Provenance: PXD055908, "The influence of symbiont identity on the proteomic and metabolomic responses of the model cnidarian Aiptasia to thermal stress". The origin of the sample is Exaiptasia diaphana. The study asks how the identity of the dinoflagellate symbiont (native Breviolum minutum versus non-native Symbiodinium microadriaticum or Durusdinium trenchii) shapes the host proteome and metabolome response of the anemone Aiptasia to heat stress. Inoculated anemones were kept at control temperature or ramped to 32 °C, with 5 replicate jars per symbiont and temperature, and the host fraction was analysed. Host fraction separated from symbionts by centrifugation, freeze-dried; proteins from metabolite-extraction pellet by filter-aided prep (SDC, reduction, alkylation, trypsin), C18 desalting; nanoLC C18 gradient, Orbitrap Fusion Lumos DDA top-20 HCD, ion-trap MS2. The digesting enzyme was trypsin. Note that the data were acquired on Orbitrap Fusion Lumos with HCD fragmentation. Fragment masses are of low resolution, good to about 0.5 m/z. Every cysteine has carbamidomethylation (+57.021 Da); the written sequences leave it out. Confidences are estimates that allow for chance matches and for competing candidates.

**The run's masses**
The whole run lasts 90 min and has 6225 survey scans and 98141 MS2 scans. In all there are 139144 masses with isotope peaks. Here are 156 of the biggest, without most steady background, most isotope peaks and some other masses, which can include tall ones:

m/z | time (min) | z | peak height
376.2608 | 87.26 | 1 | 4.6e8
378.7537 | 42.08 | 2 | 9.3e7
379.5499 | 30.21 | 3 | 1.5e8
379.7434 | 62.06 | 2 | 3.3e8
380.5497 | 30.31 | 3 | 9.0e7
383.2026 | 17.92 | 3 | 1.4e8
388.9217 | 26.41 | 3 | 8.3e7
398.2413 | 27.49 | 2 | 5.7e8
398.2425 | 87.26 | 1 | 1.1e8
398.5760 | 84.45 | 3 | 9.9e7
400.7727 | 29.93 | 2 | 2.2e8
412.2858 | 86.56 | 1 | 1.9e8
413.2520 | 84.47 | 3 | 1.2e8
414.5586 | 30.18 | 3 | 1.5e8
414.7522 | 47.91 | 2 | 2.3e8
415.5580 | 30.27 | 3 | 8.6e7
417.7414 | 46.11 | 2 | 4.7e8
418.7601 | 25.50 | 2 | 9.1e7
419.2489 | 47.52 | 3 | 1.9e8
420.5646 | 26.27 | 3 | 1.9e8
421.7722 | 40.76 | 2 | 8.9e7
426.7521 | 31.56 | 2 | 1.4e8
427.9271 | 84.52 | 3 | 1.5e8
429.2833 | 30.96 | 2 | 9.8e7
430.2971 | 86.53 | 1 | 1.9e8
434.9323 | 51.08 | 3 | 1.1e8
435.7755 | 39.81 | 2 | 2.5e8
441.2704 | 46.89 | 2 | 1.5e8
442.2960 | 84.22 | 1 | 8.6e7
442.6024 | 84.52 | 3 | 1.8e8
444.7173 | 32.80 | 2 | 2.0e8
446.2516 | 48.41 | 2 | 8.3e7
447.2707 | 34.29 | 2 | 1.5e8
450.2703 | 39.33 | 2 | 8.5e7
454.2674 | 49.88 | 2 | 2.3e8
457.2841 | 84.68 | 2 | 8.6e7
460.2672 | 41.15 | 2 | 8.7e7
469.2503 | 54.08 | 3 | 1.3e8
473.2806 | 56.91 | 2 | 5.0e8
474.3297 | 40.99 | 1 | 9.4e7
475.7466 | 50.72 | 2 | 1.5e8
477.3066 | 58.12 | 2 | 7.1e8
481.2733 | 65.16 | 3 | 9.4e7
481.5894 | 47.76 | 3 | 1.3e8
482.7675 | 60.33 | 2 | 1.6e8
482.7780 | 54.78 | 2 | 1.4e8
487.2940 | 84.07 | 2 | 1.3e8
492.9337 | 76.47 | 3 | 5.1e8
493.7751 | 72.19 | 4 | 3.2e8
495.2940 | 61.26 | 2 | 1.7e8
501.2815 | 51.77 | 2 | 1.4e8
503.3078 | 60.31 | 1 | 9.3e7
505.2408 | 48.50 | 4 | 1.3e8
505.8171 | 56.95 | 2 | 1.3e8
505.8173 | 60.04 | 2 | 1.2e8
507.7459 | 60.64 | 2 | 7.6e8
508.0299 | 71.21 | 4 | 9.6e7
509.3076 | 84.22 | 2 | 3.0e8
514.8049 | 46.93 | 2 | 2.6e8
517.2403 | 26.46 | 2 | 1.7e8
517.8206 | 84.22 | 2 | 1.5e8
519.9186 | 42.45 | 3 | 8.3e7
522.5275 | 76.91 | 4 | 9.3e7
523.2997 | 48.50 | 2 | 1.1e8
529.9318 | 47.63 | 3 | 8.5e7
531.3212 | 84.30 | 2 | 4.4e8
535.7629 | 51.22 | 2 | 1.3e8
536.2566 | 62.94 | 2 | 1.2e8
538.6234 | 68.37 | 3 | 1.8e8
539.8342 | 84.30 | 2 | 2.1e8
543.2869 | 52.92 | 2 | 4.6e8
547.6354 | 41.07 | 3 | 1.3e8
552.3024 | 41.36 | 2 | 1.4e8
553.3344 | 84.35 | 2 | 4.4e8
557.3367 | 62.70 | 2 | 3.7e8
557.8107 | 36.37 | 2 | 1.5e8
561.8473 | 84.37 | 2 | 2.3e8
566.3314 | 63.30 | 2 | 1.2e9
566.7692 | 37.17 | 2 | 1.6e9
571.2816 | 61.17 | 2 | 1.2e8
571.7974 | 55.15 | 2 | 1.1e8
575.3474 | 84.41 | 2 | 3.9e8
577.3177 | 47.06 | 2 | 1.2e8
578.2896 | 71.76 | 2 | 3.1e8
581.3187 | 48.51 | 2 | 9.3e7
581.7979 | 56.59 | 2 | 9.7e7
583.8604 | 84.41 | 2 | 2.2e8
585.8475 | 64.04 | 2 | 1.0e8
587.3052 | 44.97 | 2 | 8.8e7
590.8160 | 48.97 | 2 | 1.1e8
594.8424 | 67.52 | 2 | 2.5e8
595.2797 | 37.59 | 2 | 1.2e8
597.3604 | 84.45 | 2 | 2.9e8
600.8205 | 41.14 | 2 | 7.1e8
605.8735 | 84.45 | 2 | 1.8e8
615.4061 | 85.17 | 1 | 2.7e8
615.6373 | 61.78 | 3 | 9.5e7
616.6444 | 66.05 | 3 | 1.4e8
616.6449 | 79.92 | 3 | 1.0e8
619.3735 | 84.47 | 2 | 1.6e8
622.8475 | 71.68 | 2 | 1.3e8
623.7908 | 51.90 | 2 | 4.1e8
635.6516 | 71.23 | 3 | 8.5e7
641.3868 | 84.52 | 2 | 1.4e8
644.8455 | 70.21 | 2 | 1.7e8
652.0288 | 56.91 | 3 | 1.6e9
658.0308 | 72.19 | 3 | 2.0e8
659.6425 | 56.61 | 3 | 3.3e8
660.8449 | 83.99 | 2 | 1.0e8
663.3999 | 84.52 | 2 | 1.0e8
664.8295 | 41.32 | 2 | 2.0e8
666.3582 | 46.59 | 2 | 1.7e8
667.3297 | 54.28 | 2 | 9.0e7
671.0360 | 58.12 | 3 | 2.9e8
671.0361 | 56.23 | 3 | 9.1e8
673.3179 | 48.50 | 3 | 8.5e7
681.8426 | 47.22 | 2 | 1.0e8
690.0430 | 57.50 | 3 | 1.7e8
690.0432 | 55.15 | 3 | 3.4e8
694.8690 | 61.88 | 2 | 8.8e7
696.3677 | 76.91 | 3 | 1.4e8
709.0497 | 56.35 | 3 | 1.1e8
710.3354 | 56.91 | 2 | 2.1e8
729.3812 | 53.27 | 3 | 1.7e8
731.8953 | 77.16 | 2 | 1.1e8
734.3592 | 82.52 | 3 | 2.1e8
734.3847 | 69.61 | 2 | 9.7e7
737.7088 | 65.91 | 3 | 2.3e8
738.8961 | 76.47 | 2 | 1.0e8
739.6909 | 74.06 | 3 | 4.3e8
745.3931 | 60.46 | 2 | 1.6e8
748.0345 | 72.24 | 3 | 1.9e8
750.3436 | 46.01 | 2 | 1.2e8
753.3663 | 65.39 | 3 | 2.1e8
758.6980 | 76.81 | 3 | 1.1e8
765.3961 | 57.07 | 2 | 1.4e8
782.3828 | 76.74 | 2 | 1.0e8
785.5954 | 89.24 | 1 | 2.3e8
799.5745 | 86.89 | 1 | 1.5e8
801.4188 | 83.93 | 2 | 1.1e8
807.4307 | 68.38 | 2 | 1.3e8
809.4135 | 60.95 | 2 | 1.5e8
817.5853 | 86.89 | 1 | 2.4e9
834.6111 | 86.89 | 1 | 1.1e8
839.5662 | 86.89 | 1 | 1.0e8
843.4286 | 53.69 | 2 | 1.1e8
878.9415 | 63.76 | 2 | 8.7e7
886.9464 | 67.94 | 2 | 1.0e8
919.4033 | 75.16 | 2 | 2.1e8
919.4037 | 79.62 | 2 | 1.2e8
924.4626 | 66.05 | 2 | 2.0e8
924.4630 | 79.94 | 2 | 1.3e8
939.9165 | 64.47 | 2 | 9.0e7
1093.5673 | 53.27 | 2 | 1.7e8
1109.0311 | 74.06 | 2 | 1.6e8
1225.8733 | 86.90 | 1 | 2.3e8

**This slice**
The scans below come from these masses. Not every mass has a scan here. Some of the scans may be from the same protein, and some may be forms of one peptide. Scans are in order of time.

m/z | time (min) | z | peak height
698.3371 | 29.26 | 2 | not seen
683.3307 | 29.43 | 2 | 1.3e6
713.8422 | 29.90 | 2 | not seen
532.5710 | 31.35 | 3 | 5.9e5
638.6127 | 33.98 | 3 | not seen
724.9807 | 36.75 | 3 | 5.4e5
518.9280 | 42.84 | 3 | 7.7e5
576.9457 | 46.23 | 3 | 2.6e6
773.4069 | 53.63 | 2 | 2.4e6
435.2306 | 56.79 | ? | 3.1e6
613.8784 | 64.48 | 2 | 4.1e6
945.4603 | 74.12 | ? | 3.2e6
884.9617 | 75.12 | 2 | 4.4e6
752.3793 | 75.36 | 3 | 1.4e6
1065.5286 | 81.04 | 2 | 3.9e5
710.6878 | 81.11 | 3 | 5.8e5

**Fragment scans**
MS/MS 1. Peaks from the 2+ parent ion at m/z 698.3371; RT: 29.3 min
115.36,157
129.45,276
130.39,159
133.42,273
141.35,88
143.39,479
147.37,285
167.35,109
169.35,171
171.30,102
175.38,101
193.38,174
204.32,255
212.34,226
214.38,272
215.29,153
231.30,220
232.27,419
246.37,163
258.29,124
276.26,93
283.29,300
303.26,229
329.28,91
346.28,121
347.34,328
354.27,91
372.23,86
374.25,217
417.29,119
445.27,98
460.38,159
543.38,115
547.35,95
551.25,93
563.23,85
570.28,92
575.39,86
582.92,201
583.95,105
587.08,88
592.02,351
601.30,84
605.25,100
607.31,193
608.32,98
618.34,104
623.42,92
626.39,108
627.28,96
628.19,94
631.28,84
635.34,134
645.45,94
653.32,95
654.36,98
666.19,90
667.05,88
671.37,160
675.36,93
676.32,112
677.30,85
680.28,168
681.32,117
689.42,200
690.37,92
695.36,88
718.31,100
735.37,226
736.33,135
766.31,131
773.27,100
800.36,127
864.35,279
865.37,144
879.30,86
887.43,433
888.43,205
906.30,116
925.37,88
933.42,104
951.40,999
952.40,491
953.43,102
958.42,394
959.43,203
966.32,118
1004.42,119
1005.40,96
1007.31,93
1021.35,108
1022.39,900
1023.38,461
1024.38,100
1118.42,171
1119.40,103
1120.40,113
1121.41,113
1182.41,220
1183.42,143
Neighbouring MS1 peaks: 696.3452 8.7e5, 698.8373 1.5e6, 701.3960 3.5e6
Marked peaks: y8+ 951.40 | y9+ 1022.39 | y8+ isotope 952.40 | b2+ 143.39 | y9+ isotope 1023.38 | y10++ 592.02 | y3+ 347.34 | y7+ 864.35 | y6+ 735.37 | y10+ 1182.41 | b4+ 374.25 | prec-H2O++ 689.42 | y5+ 607.31 | y2+ 246.37 | y4+ 460.38 | y7+ isotope 865.37 | y10+ isotope 1183.42 | y6+ isotope 736.33 | a4+ 346.28 | a5+ 417.29 | y5+ isotope 608.32 | b5+ 445.27 | y3-H2O+ 329.28
Likeliest peptide: AAACASEQM[Oxidation]ITVK (0.99)
From: Uncharacterized protein (A0A913YQH4)

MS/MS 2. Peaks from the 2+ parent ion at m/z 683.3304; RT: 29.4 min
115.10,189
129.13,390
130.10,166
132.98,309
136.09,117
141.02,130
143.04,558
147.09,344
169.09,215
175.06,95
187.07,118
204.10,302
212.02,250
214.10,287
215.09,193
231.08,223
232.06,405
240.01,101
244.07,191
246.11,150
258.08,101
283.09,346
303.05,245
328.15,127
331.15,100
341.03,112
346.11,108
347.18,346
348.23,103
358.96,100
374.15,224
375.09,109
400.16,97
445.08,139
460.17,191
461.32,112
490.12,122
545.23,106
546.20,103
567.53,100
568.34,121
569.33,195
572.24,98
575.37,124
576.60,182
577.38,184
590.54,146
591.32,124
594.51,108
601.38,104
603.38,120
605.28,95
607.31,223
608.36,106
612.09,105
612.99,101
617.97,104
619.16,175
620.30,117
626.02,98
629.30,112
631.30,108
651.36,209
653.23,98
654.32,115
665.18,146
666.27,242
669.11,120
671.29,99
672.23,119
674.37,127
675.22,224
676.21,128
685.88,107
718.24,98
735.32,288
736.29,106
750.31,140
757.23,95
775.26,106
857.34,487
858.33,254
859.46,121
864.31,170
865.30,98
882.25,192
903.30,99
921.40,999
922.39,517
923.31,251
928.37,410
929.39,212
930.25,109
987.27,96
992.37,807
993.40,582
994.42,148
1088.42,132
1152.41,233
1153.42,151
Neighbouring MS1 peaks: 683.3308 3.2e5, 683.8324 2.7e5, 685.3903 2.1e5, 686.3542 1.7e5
Marked peaks: y8+ 921.40 | y9+ 992.37 | y9+ isotope 993.40 | b2+ 143.04 | y8+ isotope 922.39 | y1-H2O+ 129.13 | y3+ 347.18 | y1+ 147.09 | y6+ 735.32 | b3+ 214.10 | y10+ 1152.41 | b4+ 374.15 | y5+ 607.31 | y4+ 460.17 | a2+ 115.10 | y7+ 864.31 | y10+ isotope 1153.42 | y2+ 246.11 | b5+ 445.08 | prec-H2O++ 674.37 | b7+ 631.30 | a4+ 346.11 | y5+ isotope 608.36 | y6+ isotope 736.29 | y7+ isotope 865.30
Likeliest peptide: AAACAGEQM[Oxidation]ITVK (0.99)
From: Uncharacterized protein (A0A913YQH4)

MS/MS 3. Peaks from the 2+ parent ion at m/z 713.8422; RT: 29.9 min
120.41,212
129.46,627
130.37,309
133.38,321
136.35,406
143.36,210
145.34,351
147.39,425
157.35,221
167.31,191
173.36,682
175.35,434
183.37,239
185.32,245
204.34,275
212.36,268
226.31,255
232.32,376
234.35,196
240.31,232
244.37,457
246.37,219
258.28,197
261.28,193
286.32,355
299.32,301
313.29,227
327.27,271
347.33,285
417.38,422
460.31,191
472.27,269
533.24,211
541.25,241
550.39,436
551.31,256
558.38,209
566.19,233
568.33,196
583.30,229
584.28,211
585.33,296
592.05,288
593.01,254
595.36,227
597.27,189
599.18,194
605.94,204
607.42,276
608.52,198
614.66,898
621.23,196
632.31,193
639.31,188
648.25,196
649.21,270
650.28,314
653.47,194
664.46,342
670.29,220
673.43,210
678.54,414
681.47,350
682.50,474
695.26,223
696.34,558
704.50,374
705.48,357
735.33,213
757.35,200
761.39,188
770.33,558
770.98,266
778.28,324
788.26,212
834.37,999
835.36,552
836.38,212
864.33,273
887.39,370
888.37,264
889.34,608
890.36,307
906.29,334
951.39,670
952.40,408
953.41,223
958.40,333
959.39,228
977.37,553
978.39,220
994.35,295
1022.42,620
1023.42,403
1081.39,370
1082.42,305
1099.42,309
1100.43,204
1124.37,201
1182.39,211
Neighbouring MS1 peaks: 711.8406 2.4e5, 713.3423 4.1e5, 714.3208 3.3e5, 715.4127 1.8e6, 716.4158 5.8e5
Marked peaks: b2+ 173.36 | y8+ 951.39 | y9+ 1022.42 | b3+ 244.37 | y1+ 147.39 | y8+ isotope 952.40 | y9+ isotope 1023.42 | prec-H2O++ 704.50 | a2+ 145.34 | y10++ 592.05 | y3+ 347.33 | y5+ 607.42 | b3-H2O+ 226.31 | y2+ 246.37 | b7-H2O+ 673.43 | y4+ 460.31
Likeliest peptide: TAACASEQM[Oxidation]ITVK picked at isotope +1 (0.99)
From: Uncharacterized protein (A0A913YQH4)

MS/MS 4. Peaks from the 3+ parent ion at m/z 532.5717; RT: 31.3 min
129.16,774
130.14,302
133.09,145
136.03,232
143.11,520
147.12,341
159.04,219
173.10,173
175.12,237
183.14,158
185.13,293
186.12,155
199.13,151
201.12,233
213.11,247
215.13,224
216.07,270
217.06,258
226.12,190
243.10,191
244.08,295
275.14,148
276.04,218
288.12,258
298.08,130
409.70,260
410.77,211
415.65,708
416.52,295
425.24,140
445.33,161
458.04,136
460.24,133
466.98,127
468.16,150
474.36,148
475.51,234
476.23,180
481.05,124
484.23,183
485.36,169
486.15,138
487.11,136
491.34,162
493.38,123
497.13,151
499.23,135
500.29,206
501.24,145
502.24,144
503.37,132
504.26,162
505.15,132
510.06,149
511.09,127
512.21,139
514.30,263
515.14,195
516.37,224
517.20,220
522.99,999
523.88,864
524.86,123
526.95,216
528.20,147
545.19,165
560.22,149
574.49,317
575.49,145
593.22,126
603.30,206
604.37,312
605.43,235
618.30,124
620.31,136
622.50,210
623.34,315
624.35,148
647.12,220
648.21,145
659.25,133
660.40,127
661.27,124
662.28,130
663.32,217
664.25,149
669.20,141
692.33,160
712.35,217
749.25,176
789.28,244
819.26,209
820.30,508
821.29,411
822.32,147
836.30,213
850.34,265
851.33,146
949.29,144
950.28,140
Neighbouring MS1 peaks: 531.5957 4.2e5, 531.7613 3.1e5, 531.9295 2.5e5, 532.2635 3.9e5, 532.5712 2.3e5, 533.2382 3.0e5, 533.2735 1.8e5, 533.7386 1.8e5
Marked peaks: y9++ 522.99 | y10++ 604.37 | y1+ 175.12 | b8++ 475.51 | Y immonium 136.03 | y5+ or b11++ 647.12 | b2+ 276.04 | y4+ 560.22 | y8++ 474.36 | b8+ 949.29
Likeliest peptide: DCLYPDGKSPCQR (0.95)
From: Uncharacterized protein (A0A913YQH4)

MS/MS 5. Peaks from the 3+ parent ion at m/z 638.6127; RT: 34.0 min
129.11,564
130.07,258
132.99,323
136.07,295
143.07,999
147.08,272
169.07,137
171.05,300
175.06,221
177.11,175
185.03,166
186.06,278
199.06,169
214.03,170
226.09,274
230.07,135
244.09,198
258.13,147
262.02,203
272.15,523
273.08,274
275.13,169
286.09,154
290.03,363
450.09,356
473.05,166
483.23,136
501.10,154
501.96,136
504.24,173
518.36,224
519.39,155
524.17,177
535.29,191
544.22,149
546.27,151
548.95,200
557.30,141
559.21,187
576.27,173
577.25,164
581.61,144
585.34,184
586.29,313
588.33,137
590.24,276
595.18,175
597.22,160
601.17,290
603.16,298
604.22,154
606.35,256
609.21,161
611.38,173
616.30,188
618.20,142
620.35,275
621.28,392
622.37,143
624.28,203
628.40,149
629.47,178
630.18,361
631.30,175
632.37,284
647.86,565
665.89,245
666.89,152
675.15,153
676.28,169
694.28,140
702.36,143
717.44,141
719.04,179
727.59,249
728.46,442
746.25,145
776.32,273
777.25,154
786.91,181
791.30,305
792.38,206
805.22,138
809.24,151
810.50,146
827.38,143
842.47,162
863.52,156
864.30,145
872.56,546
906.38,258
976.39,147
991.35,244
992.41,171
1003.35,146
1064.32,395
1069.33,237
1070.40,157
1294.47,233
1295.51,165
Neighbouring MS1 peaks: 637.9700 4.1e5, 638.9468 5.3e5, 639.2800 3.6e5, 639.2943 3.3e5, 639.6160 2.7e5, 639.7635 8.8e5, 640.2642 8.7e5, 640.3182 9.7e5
Marked peaks: a2+ 143.07 | y10++ 647.86 | y1-H2O+ 129.11 | y13++ 872.56 | y6+ 791.30 | b2+ 171.05 | Y immonium 136.07 | y1+ 147.08 | y7+ 906.38 | y8+ 1069.33 | y10+ 1294.47 | y4+ 518.36 | y8++ 535.29 | y2+ 275.13 | y10+ isotope 1295.51 | y8+ isotope 1070.40 | y2-NH3+ 258.13
Likeliest peptide: AVCECPQYDCLNEKK (0.99)
From: Uncharacterized protein (A0A913YQH4)

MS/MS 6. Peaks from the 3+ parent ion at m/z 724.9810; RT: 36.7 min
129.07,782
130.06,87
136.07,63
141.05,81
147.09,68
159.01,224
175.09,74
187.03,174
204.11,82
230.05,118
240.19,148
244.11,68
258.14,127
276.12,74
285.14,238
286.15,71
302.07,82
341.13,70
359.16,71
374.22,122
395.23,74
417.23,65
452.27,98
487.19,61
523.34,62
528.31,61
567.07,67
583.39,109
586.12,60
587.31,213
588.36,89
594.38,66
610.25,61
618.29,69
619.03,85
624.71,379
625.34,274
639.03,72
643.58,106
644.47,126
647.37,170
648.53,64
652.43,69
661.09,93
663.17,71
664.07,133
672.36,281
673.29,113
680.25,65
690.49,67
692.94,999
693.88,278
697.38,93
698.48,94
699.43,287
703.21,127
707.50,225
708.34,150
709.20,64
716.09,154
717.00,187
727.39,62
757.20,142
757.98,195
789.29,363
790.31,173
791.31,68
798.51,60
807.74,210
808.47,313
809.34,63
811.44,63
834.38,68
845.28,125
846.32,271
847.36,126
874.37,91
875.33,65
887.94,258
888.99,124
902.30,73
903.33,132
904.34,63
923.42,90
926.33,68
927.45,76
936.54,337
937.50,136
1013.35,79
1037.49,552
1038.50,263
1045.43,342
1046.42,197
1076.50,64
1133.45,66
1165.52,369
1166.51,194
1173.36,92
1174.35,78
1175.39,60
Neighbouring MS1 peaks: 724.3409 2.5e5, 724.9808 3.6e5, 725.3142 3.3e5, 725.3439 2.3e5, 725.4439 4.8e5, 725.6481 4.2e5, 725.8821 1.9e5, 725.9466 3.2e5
Marked peaks: b12++ 692.94 | b11++ or y15+++ 624.71 | y6+ 789.29 | y15++ 936.54 | y14++ 887.94 | a2+ 159.01 | y9++ 587.31 | y13++ 807.74 | b2+ 187.03 | y6+ isotope 790.31 | y9+ 1173.36 | b3+ 302.07 | y8+ 1013.35 | y9+ isotope 1174.35 | y1+ 175.09 | y6++ 395.23 | y7+ 926.33
Likeliest peptide: DADPCTVQLCSHPQQTCR (0.99)
From: Uncharacterized protein (A0A913YQH4)

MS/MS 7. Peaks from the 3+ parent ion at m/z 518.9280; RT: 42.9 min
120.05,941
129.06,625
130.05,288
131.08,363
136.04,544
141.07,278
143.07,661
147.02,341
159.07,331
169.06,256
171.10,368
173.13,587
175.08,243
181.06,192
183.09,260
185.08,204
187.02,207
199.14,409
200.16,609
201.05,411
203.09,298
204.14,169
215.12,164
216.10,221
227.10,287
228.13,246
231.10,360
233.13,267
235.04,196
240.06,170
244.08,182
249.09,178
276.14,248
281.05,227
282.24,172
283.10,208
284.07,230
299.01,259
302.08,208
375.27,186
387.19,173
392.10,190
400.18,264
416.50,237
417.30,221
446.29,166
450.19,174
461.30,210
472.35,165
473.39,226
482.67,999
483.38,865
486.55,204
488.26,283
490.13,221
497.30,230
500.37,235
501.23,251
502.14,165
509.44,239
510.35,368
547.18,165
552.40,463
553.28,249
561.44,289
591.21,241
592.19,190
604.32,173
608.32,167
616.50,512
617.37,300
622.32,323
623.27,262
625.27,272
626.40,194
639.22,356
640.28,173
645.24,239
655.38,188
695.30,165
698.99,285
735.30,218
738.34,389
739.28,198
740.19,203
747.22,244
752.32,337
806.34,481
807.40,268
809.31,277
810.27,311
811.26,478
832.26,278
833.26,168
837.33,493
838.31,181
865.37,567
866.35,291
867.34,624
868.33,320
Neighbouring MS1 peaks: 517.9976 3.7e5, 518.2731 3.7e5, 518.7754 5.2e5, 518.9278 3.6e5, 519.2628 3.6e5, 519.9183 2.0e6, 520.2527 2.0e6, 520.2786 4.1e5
Marked peaks: F immonium 120.05 | y1-H2O+ 129.06 | Y immonium 136.04 | a2+ 131.08 | y1+ 147.02 | b2+ 159.07 | y11++ 698.99 | b9++ or y8-H2O++ 488.26 | b2-H2O+ 141.07 | y6+ 809.31 | y10++ 625.27 | y8++ 497.30 | y5+ 695.30
Likeliest peptide: SAFQQAINDYNRK (0.99)
From: Metalloendopeptidase (A0A913XHA4)

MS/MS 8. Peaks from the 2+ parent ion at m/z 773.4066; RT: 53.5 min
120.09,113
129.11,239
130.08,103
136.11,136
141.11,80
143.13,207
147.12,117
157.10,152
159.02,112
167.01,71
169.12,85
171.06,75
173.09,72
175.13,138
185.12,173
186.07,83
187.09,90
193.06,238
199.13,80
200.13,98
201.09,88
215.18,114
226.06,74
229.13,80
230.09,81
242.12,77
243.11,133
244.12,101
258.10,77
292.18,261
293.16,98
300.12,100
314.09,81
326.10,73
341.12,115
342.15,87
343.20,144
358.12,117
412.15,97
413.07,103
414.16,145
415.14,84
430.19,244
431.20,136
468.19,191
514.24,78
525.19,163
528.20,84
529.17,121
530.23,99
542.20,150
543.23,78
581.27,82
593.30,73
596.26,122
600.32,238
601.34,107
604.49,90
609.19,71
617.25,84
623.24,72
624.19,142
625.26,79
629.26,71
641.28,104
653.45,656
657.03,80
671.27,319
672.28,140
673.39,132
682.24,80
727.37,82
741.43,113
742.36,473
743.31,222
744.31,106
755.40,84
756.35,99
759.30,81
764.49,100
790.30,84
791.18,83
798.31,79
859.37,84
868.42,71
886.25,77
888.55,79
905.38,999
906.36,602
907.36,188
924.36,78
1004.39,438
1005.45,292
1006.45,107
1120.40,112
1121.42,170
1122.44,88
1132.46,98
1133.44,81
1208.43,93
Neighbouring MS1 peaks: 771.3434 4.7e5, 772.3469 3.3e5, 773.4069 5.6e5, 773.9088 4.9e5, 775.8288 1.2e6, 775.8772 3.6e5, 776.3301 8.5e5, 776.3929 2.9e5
Marked peaks: y9+ 905.38 | y9+ isotope 906.36 | y8+ 742.36 | y10+ 1004.39 | y7+ 671.27 | y10+ isotope 1005.45 | y4+ 430.19 | y6+ 600.32 | y8+ isotope 743.31 | b2+ 185.12 | b5-NH3+ 525.19 | a2+ or y1-H2O+ 157.10 | b5+ 542.20 | b4+ 414.16 | y3+ 343.20 | y7+ isotope 672.28 | y1+ 175.13 | Y immonium 136.11 | y5+ 529.17 | y6+ isotope 601.34 | b6+ 641.28 | b3+ 300.12 | prec-H2O++ 764.49 | y11+ 1132.46 | y4-H2O+ 412.15 | y11+ isotope 1133.44 | y2-NH3+ 229.13 | y9-NH3+ 888.55 | a5+ 514.24 | y3-NH3+ 326.10 | b6-H2O+ 623.24 | b2-H2O+ 167.01
Likeliest peptide: ALDNQVYAAAVSPAR (0.99)
From: omega-amidase (A0A913WRT9)

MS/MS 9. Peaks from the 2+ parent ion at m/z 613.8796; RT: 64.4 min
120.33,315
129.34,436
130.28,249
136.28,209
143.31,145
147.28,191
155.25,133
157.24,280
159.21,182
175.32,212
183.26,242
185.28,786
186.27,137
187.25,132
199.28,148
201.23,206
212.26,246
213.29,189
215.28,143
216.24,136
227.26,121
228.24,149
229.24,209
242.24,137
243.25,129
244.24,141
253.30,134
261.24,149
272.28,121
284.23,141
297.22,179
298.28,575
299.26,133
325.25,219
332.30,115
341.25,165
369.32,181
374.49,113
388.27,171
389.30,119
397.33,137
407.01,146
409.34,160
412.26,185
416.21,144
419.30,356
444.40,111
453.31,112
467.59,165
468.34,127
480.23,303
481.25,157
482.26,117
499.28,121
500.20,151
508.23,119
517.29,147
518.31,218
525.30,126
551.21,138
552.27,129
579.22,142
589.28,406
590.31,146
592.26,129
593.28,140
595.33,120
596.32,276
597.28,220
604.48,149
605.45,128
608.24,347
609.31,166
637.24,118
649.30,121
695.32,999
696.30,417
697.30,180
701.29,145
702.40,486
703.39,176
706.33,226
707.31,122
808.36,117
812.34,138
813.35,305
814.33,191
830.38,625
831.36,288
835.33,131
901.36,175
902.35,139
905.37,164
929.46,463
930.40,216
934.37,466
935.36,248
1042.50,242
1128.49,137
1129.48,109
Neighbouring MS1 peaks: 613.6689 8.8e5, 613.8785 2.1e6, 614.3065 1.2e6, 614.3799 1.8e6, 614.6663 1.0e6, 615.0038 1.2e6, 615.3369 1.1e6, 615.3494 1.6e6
Marked peaks: b2+ 185.28 | y8+ 830.38 | b3+ 298.28 | y7+ 702.40 | y9+ 929.46 | y6+ 589.28 | y4+ 419.30 | y8+ isotope 831.36 | a2+ 157.24 | y10+ 1042.50 | y5+ 518.31 | y9+ isotope 930.40 | y1+ 147.28 | a4+ 369.32 | y7+ isotope 703.39 | y2+ 261.24 | y6+ isotope 590.31 | b4+ 397.33 | b5+ 525.30 | b5-NH3+ 508.23 | b8+ 808.36 | y3+ 332.30
Likeliest peptide: LALVQLAVSANK (0.99)
From: omega-amidase (A0A913WRT9)

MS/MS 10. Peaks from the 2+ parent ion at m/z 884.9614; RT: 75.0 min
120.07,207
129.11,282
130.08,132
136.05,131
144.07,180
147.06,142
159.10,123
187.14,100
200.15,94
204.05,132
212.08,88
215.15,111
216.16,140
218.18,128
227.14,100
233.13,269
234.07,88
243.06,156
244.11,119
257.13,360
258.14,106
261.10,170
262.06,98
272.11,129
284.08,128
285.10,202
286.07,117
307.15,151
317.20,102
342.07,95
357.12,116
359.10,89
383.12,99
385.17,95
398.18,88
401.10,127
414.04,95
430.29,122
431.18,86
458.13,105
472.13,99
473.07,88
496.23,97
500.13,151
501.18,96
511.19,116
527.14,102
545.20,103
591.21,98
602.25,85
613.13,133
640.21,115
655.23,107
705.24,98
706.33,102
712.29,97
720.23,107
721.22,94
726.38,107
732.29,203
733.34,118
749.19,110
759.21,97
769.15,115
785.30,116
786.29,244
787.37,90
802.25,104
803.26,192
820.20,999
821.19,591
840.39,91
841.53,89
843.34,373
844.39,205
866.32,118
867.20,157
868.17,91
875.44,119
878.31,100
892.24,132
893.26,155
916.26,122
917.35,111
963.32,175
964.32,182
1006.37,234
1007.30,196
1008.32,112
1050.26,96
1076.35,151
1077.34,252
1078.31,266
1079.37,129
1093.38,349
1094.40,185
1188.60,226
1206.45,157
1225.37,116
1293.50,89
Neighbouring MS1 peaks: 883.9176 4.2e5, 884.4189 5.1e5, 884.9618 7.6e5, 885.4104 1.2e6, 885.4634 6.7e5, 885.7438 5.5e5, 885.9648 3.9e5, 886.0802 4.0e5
Marked peaks: y9+ 843.34 | y11+ 1093.38 | a2+ 233.13 | y8+ 786.29 | y10+ 1006.37 | F immonium 120.07 | y9+ isotope 844.39 | y11+ isotope 1094.40 | b2+ 261.10 | y12+ or b12-H2O+ 1206.45 | b2-H2O+ 243.06 | y11-NH3+ 1076.35 | y1+ 147.06 | y2+ 204.05 | Y immonium 136.05 | y4+ 430.29 | b3-H2O+ 357.12 | b4-H2O+ 458.13 | y5+ 545.20 | y3+ 317.20 | y5-H2O+ 527.14 | y8+ isotope 787.37 | y13+ 1293.50 | y6+ 602.25
Likeliest peptide: LFNTSLSYGPSGDLLGK (0.99)
From: omega-amidase (A0A913WRT9)

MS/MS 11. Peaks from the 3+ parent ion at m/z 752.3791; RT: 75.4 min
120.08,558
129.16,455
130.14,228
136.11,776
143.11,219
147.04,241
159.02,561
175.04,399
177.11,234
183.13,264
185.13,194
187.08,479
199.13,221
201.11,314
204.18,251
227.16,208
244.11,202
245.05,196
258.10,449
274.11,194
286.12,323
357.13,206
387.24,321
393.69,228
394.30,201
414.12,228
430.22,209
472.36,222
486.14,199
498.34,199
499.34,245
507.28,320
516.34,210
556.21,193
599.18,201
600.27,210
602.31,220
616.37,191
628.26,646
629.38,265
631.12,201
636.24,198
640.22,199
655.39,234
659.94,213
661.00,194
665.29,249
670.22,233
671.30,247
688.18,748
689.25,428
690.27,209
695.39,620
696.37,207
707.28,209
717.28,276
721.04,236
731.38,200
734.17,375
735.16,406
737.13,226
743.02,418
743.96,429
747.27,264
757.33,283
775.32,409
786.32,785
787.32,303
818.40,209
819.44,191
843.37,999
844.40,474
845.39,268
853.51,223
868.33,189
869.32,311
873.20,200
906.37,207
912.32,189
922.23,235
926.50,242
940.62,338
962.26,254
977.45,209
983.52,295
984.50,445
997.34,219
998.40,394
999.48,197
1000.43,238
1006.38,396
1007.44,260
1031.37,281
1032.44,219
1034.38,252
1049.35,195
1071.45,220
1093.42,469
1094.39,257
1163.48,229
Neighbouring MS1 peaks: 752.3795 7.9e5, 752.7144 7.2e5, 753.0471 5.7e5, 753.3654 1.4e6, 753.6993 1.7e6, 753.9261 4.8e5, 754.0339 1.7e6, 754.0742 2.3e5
Against scan 10, this peptide measures about 486.21 Da heavier. The peaks in common include scan 10's y1+, y2+, y4+, y6+, y8+, y9+, y10+ and y11+. Shifted by that mass: that scan's b2+ to 747.27 (b7+ here).
Marked peaks: y9+ 843.37 | y8+ 786.32 | Y immonium 136.11 | a2+ 159.02 | F immonium 120.08 | y9+ isotope 844.40 | y11+ 1093.42 | y7+ 689.25 | b14++ 735.16 | y10+ 1006.38 | y8+ isotope 787.32 | b10-H2O+ 1031.37 | b7+ 747.27 | y10+ isotope 1007.44 | y11+ isotope 1094.39 | b9+ 962.26 | y2+ 204.18 | y7-H2O+ 671.30 | y1+ 147.04 | y8++ 393.69 | y6+ 602.31 | b10-H2O+ isotope 1032.44 | b6+ 600.27 | y19++ 977.45 | b13++ 707.28 | y7+ isotope 690.27 | b16-H2O++ 818.40 | y4+ 430.22 | b5++ 244.11 | b10+ 1049.35 | b12-H2O++ 616.37
Likeliest peptide: DADGKLFNTSLSYGPSGDLLGK (0.99)
From: omega-amidase (A0A913WRT9)

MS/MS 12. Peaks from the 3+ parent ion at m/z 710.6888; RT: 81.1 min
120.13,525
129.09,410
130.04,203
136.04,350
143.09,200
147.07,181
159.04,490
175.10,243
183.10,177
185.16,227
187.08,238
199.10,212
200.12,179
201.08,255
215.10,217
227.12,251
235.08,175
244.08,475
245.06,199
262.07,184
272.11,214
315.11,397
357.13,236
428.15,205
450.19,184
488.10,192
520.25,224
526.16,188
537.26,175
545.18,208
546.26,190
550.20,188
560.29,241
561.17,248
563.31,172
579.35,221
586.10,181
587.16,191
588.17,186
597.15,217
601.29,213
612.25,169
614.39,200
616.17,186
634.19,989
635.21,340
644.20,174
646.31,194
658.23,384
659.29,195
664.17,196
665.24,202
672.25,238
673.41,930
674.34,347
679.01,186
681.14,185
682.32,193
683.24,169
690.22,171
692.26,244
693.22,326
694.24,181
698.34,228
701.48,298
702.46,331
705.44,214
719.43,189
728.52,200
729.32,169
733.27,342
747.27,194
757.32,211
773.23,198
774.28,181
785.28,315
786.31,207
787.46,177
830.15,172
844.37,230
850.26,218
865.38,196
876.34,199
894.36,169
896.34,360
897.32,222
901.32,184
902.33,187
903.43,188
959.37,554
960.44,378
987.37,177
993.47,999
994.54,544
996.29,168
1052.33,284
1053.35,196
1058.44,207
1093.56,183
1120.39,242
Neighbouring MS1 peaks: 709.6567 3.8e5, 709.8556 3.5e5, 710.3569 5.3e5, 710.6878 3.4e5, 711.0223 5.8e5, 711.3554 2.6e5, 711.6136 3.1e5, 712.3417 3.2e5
Marked peaks: y5+ 634.19 | y12++ 673.41 | b2+ 244.08 | y1-H2O+ 129.09 | y7+ 896.34 | Y immonium 136.04 | y6+ 733.27 | y5+ isotope 635.21 | b7+ 785.28 | b6+ 672.25 | b3+ 357.13 | y7+ isotope 897.32 | a7+ 757.32 | b7+ isotope 786.31 | b4+ 428.15 | b5-NH3+ 526.16 | y1+ 147.07 | y4+ 537.26 | a6+ 644.20
Likeliest peptide: DQLADELPPVGVYVPTCEK (0.99)
From: Uncharacterized protein (A0A913YQH4)

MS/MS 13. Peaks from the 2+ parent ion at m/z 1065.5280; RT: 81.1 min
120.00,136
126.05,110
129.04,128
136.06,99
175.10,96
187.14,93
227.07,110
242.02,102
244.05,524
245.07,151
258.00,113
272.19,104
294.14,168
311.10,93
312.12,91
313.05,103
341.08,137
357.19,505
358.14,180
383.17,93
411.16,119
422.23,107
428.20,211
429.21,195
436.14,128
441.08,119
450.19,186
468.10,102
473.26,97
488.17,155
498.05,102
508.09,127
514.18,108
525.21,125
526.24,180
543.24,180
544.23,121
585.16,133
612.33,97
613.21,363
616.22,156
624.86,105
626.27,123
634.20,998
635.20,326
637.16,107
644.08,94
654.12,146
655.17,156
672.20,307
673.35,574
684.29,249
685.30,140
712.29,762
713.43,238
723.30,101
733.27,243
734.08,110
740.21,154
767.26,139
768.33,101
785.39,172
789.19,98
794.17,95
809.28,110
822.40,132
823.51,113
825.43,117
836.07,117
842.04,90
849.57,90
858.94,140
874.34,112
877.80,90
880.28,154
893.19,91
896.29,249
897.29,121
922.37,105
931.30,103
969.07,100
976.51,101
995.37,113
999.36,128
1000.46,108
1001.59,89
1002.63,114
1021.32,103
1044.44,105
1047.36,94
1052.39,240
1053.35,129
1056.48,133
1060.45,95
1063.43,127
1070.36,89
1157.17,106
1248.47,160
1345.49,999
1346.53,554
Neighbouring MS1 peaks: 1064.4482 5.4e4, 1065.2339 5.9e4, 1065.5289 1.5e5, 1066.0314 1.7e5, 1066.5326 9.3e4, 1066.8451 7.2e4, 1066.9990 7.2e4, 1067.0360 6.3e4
Same neutral mass as scan 12, in a different charge state and at about the same time. Shared peaks include that scan's b3+, b4+, b6+, b7+, y5+, y6+, y7+ and y12++.
Marked peaks: y12+ 1345.49 | y5+ 634.20 | y12++ 673.35 | y12+ isotope 1346.53 | b2+ 244.05 | b3+ 357.19 | y5+ isotope 635.20 | b6+ 672.20 | y7+ 896.29 | y6+ 733.27 | y9+ 1052.39 | b4+ 428.20 | b5-NH3+ 526.24 | b5+ 543.24 | b7+ 785.39 | y11+ 1248.47 | b6-NH3+ 655.17 | b6-H2O+ 654.12 | b7-H2O+ 767.26 | prec-H2O++ 1056.48 | y9+ isotope 1053.35 | y3+ 436.14 | y1-H2O+ 129.04 | b5-H2O+ 525.21 | y7+ isotope 897.29 | b4-NH3+ 411.16 | y8+ 995.37 | y6+ isotope 734.08 | b2-NH3+ 227.07 | y11++ 624.86 | Y immonium 136.06 | b10-H2O+ 1060.45
Likeliest peptide: DQLADELPPVGVYVPTCEK (0.99)
From: Uncharacterized protein (A0A913YQH4)

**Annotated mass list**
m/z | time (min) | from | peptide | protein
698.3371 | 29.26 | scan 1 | AAACASEQM[Oxidation]ITVK | Uncharacterized protein (A0A913YQH4)
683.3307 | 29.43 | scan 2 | AAACAGEQM[Oxidation]ITVK | Uncharacterized protein (A0A913YQH4)
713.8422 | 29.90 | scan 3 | TAACASEQM[Oxidation]ITVK picked at isotope +1 | Uncharacterized protein (A0A913YQH4)
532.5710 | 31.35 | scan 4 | DCLYPDGKSPCQR | Uncharacterized protein (A0A913YQH4)
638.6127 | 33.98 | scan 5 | AVCECPQYDCLNEKK | Uncharacterized protein (A0A913YQH4)
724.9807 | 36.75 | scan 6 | DADPCTVQLCSHPQQTCR | Uncharacterized protein (A0A913YQH4)
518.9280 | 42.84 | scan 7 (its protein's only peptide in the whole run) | SAFQQAINDYNRK | Metalloendopeptidase (A0A913XHA4) (rests on one peptide)
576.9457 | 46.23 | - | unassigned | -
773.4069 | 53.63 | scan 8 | ALDNQVYAAAVSPAR | omega-amidase (A0A913WRT9)
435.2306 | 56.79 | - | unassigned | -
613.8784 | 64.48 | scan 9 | LALVQLAVSANK | omega-amidase (A0A913WRT9)
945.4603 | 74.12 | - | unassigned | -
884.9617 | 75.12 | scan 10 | LFNTSLSYGPSGDLLGK | omega-amidase (A0A913WRT9)
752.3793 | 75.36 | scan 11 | DADGKLFNTSLSYGPSGDLLGK | omega-amidase (A0A913WRT9)
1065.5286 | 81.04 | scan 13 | DQLADELPPVGVYVPTCEK | Uncharacterized protein (A0A913YQH4)
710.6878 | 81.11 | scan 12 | DQLADELPPVGVYVPTCEK | Uncharacterized protein (A0A913YQH4)

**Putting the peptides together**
- Scans 1, 2, 3, 4, 5, 6, 12 and 13: 7 peptides of Uncharacterized protein (A0A913YQH4). These scans cover residues 782-800, 1039-1051, 1157-1169, 1397-1409, 1587-1599, 2174-2188 and 2227-2244 of its 2401 residues.
- Scans 8, 9, 10 and 11: 4 peptides of omega-amidase (A0A913WRT9). These scans cover residues 7-18, 90-111 and 198-212 of its 277 residues.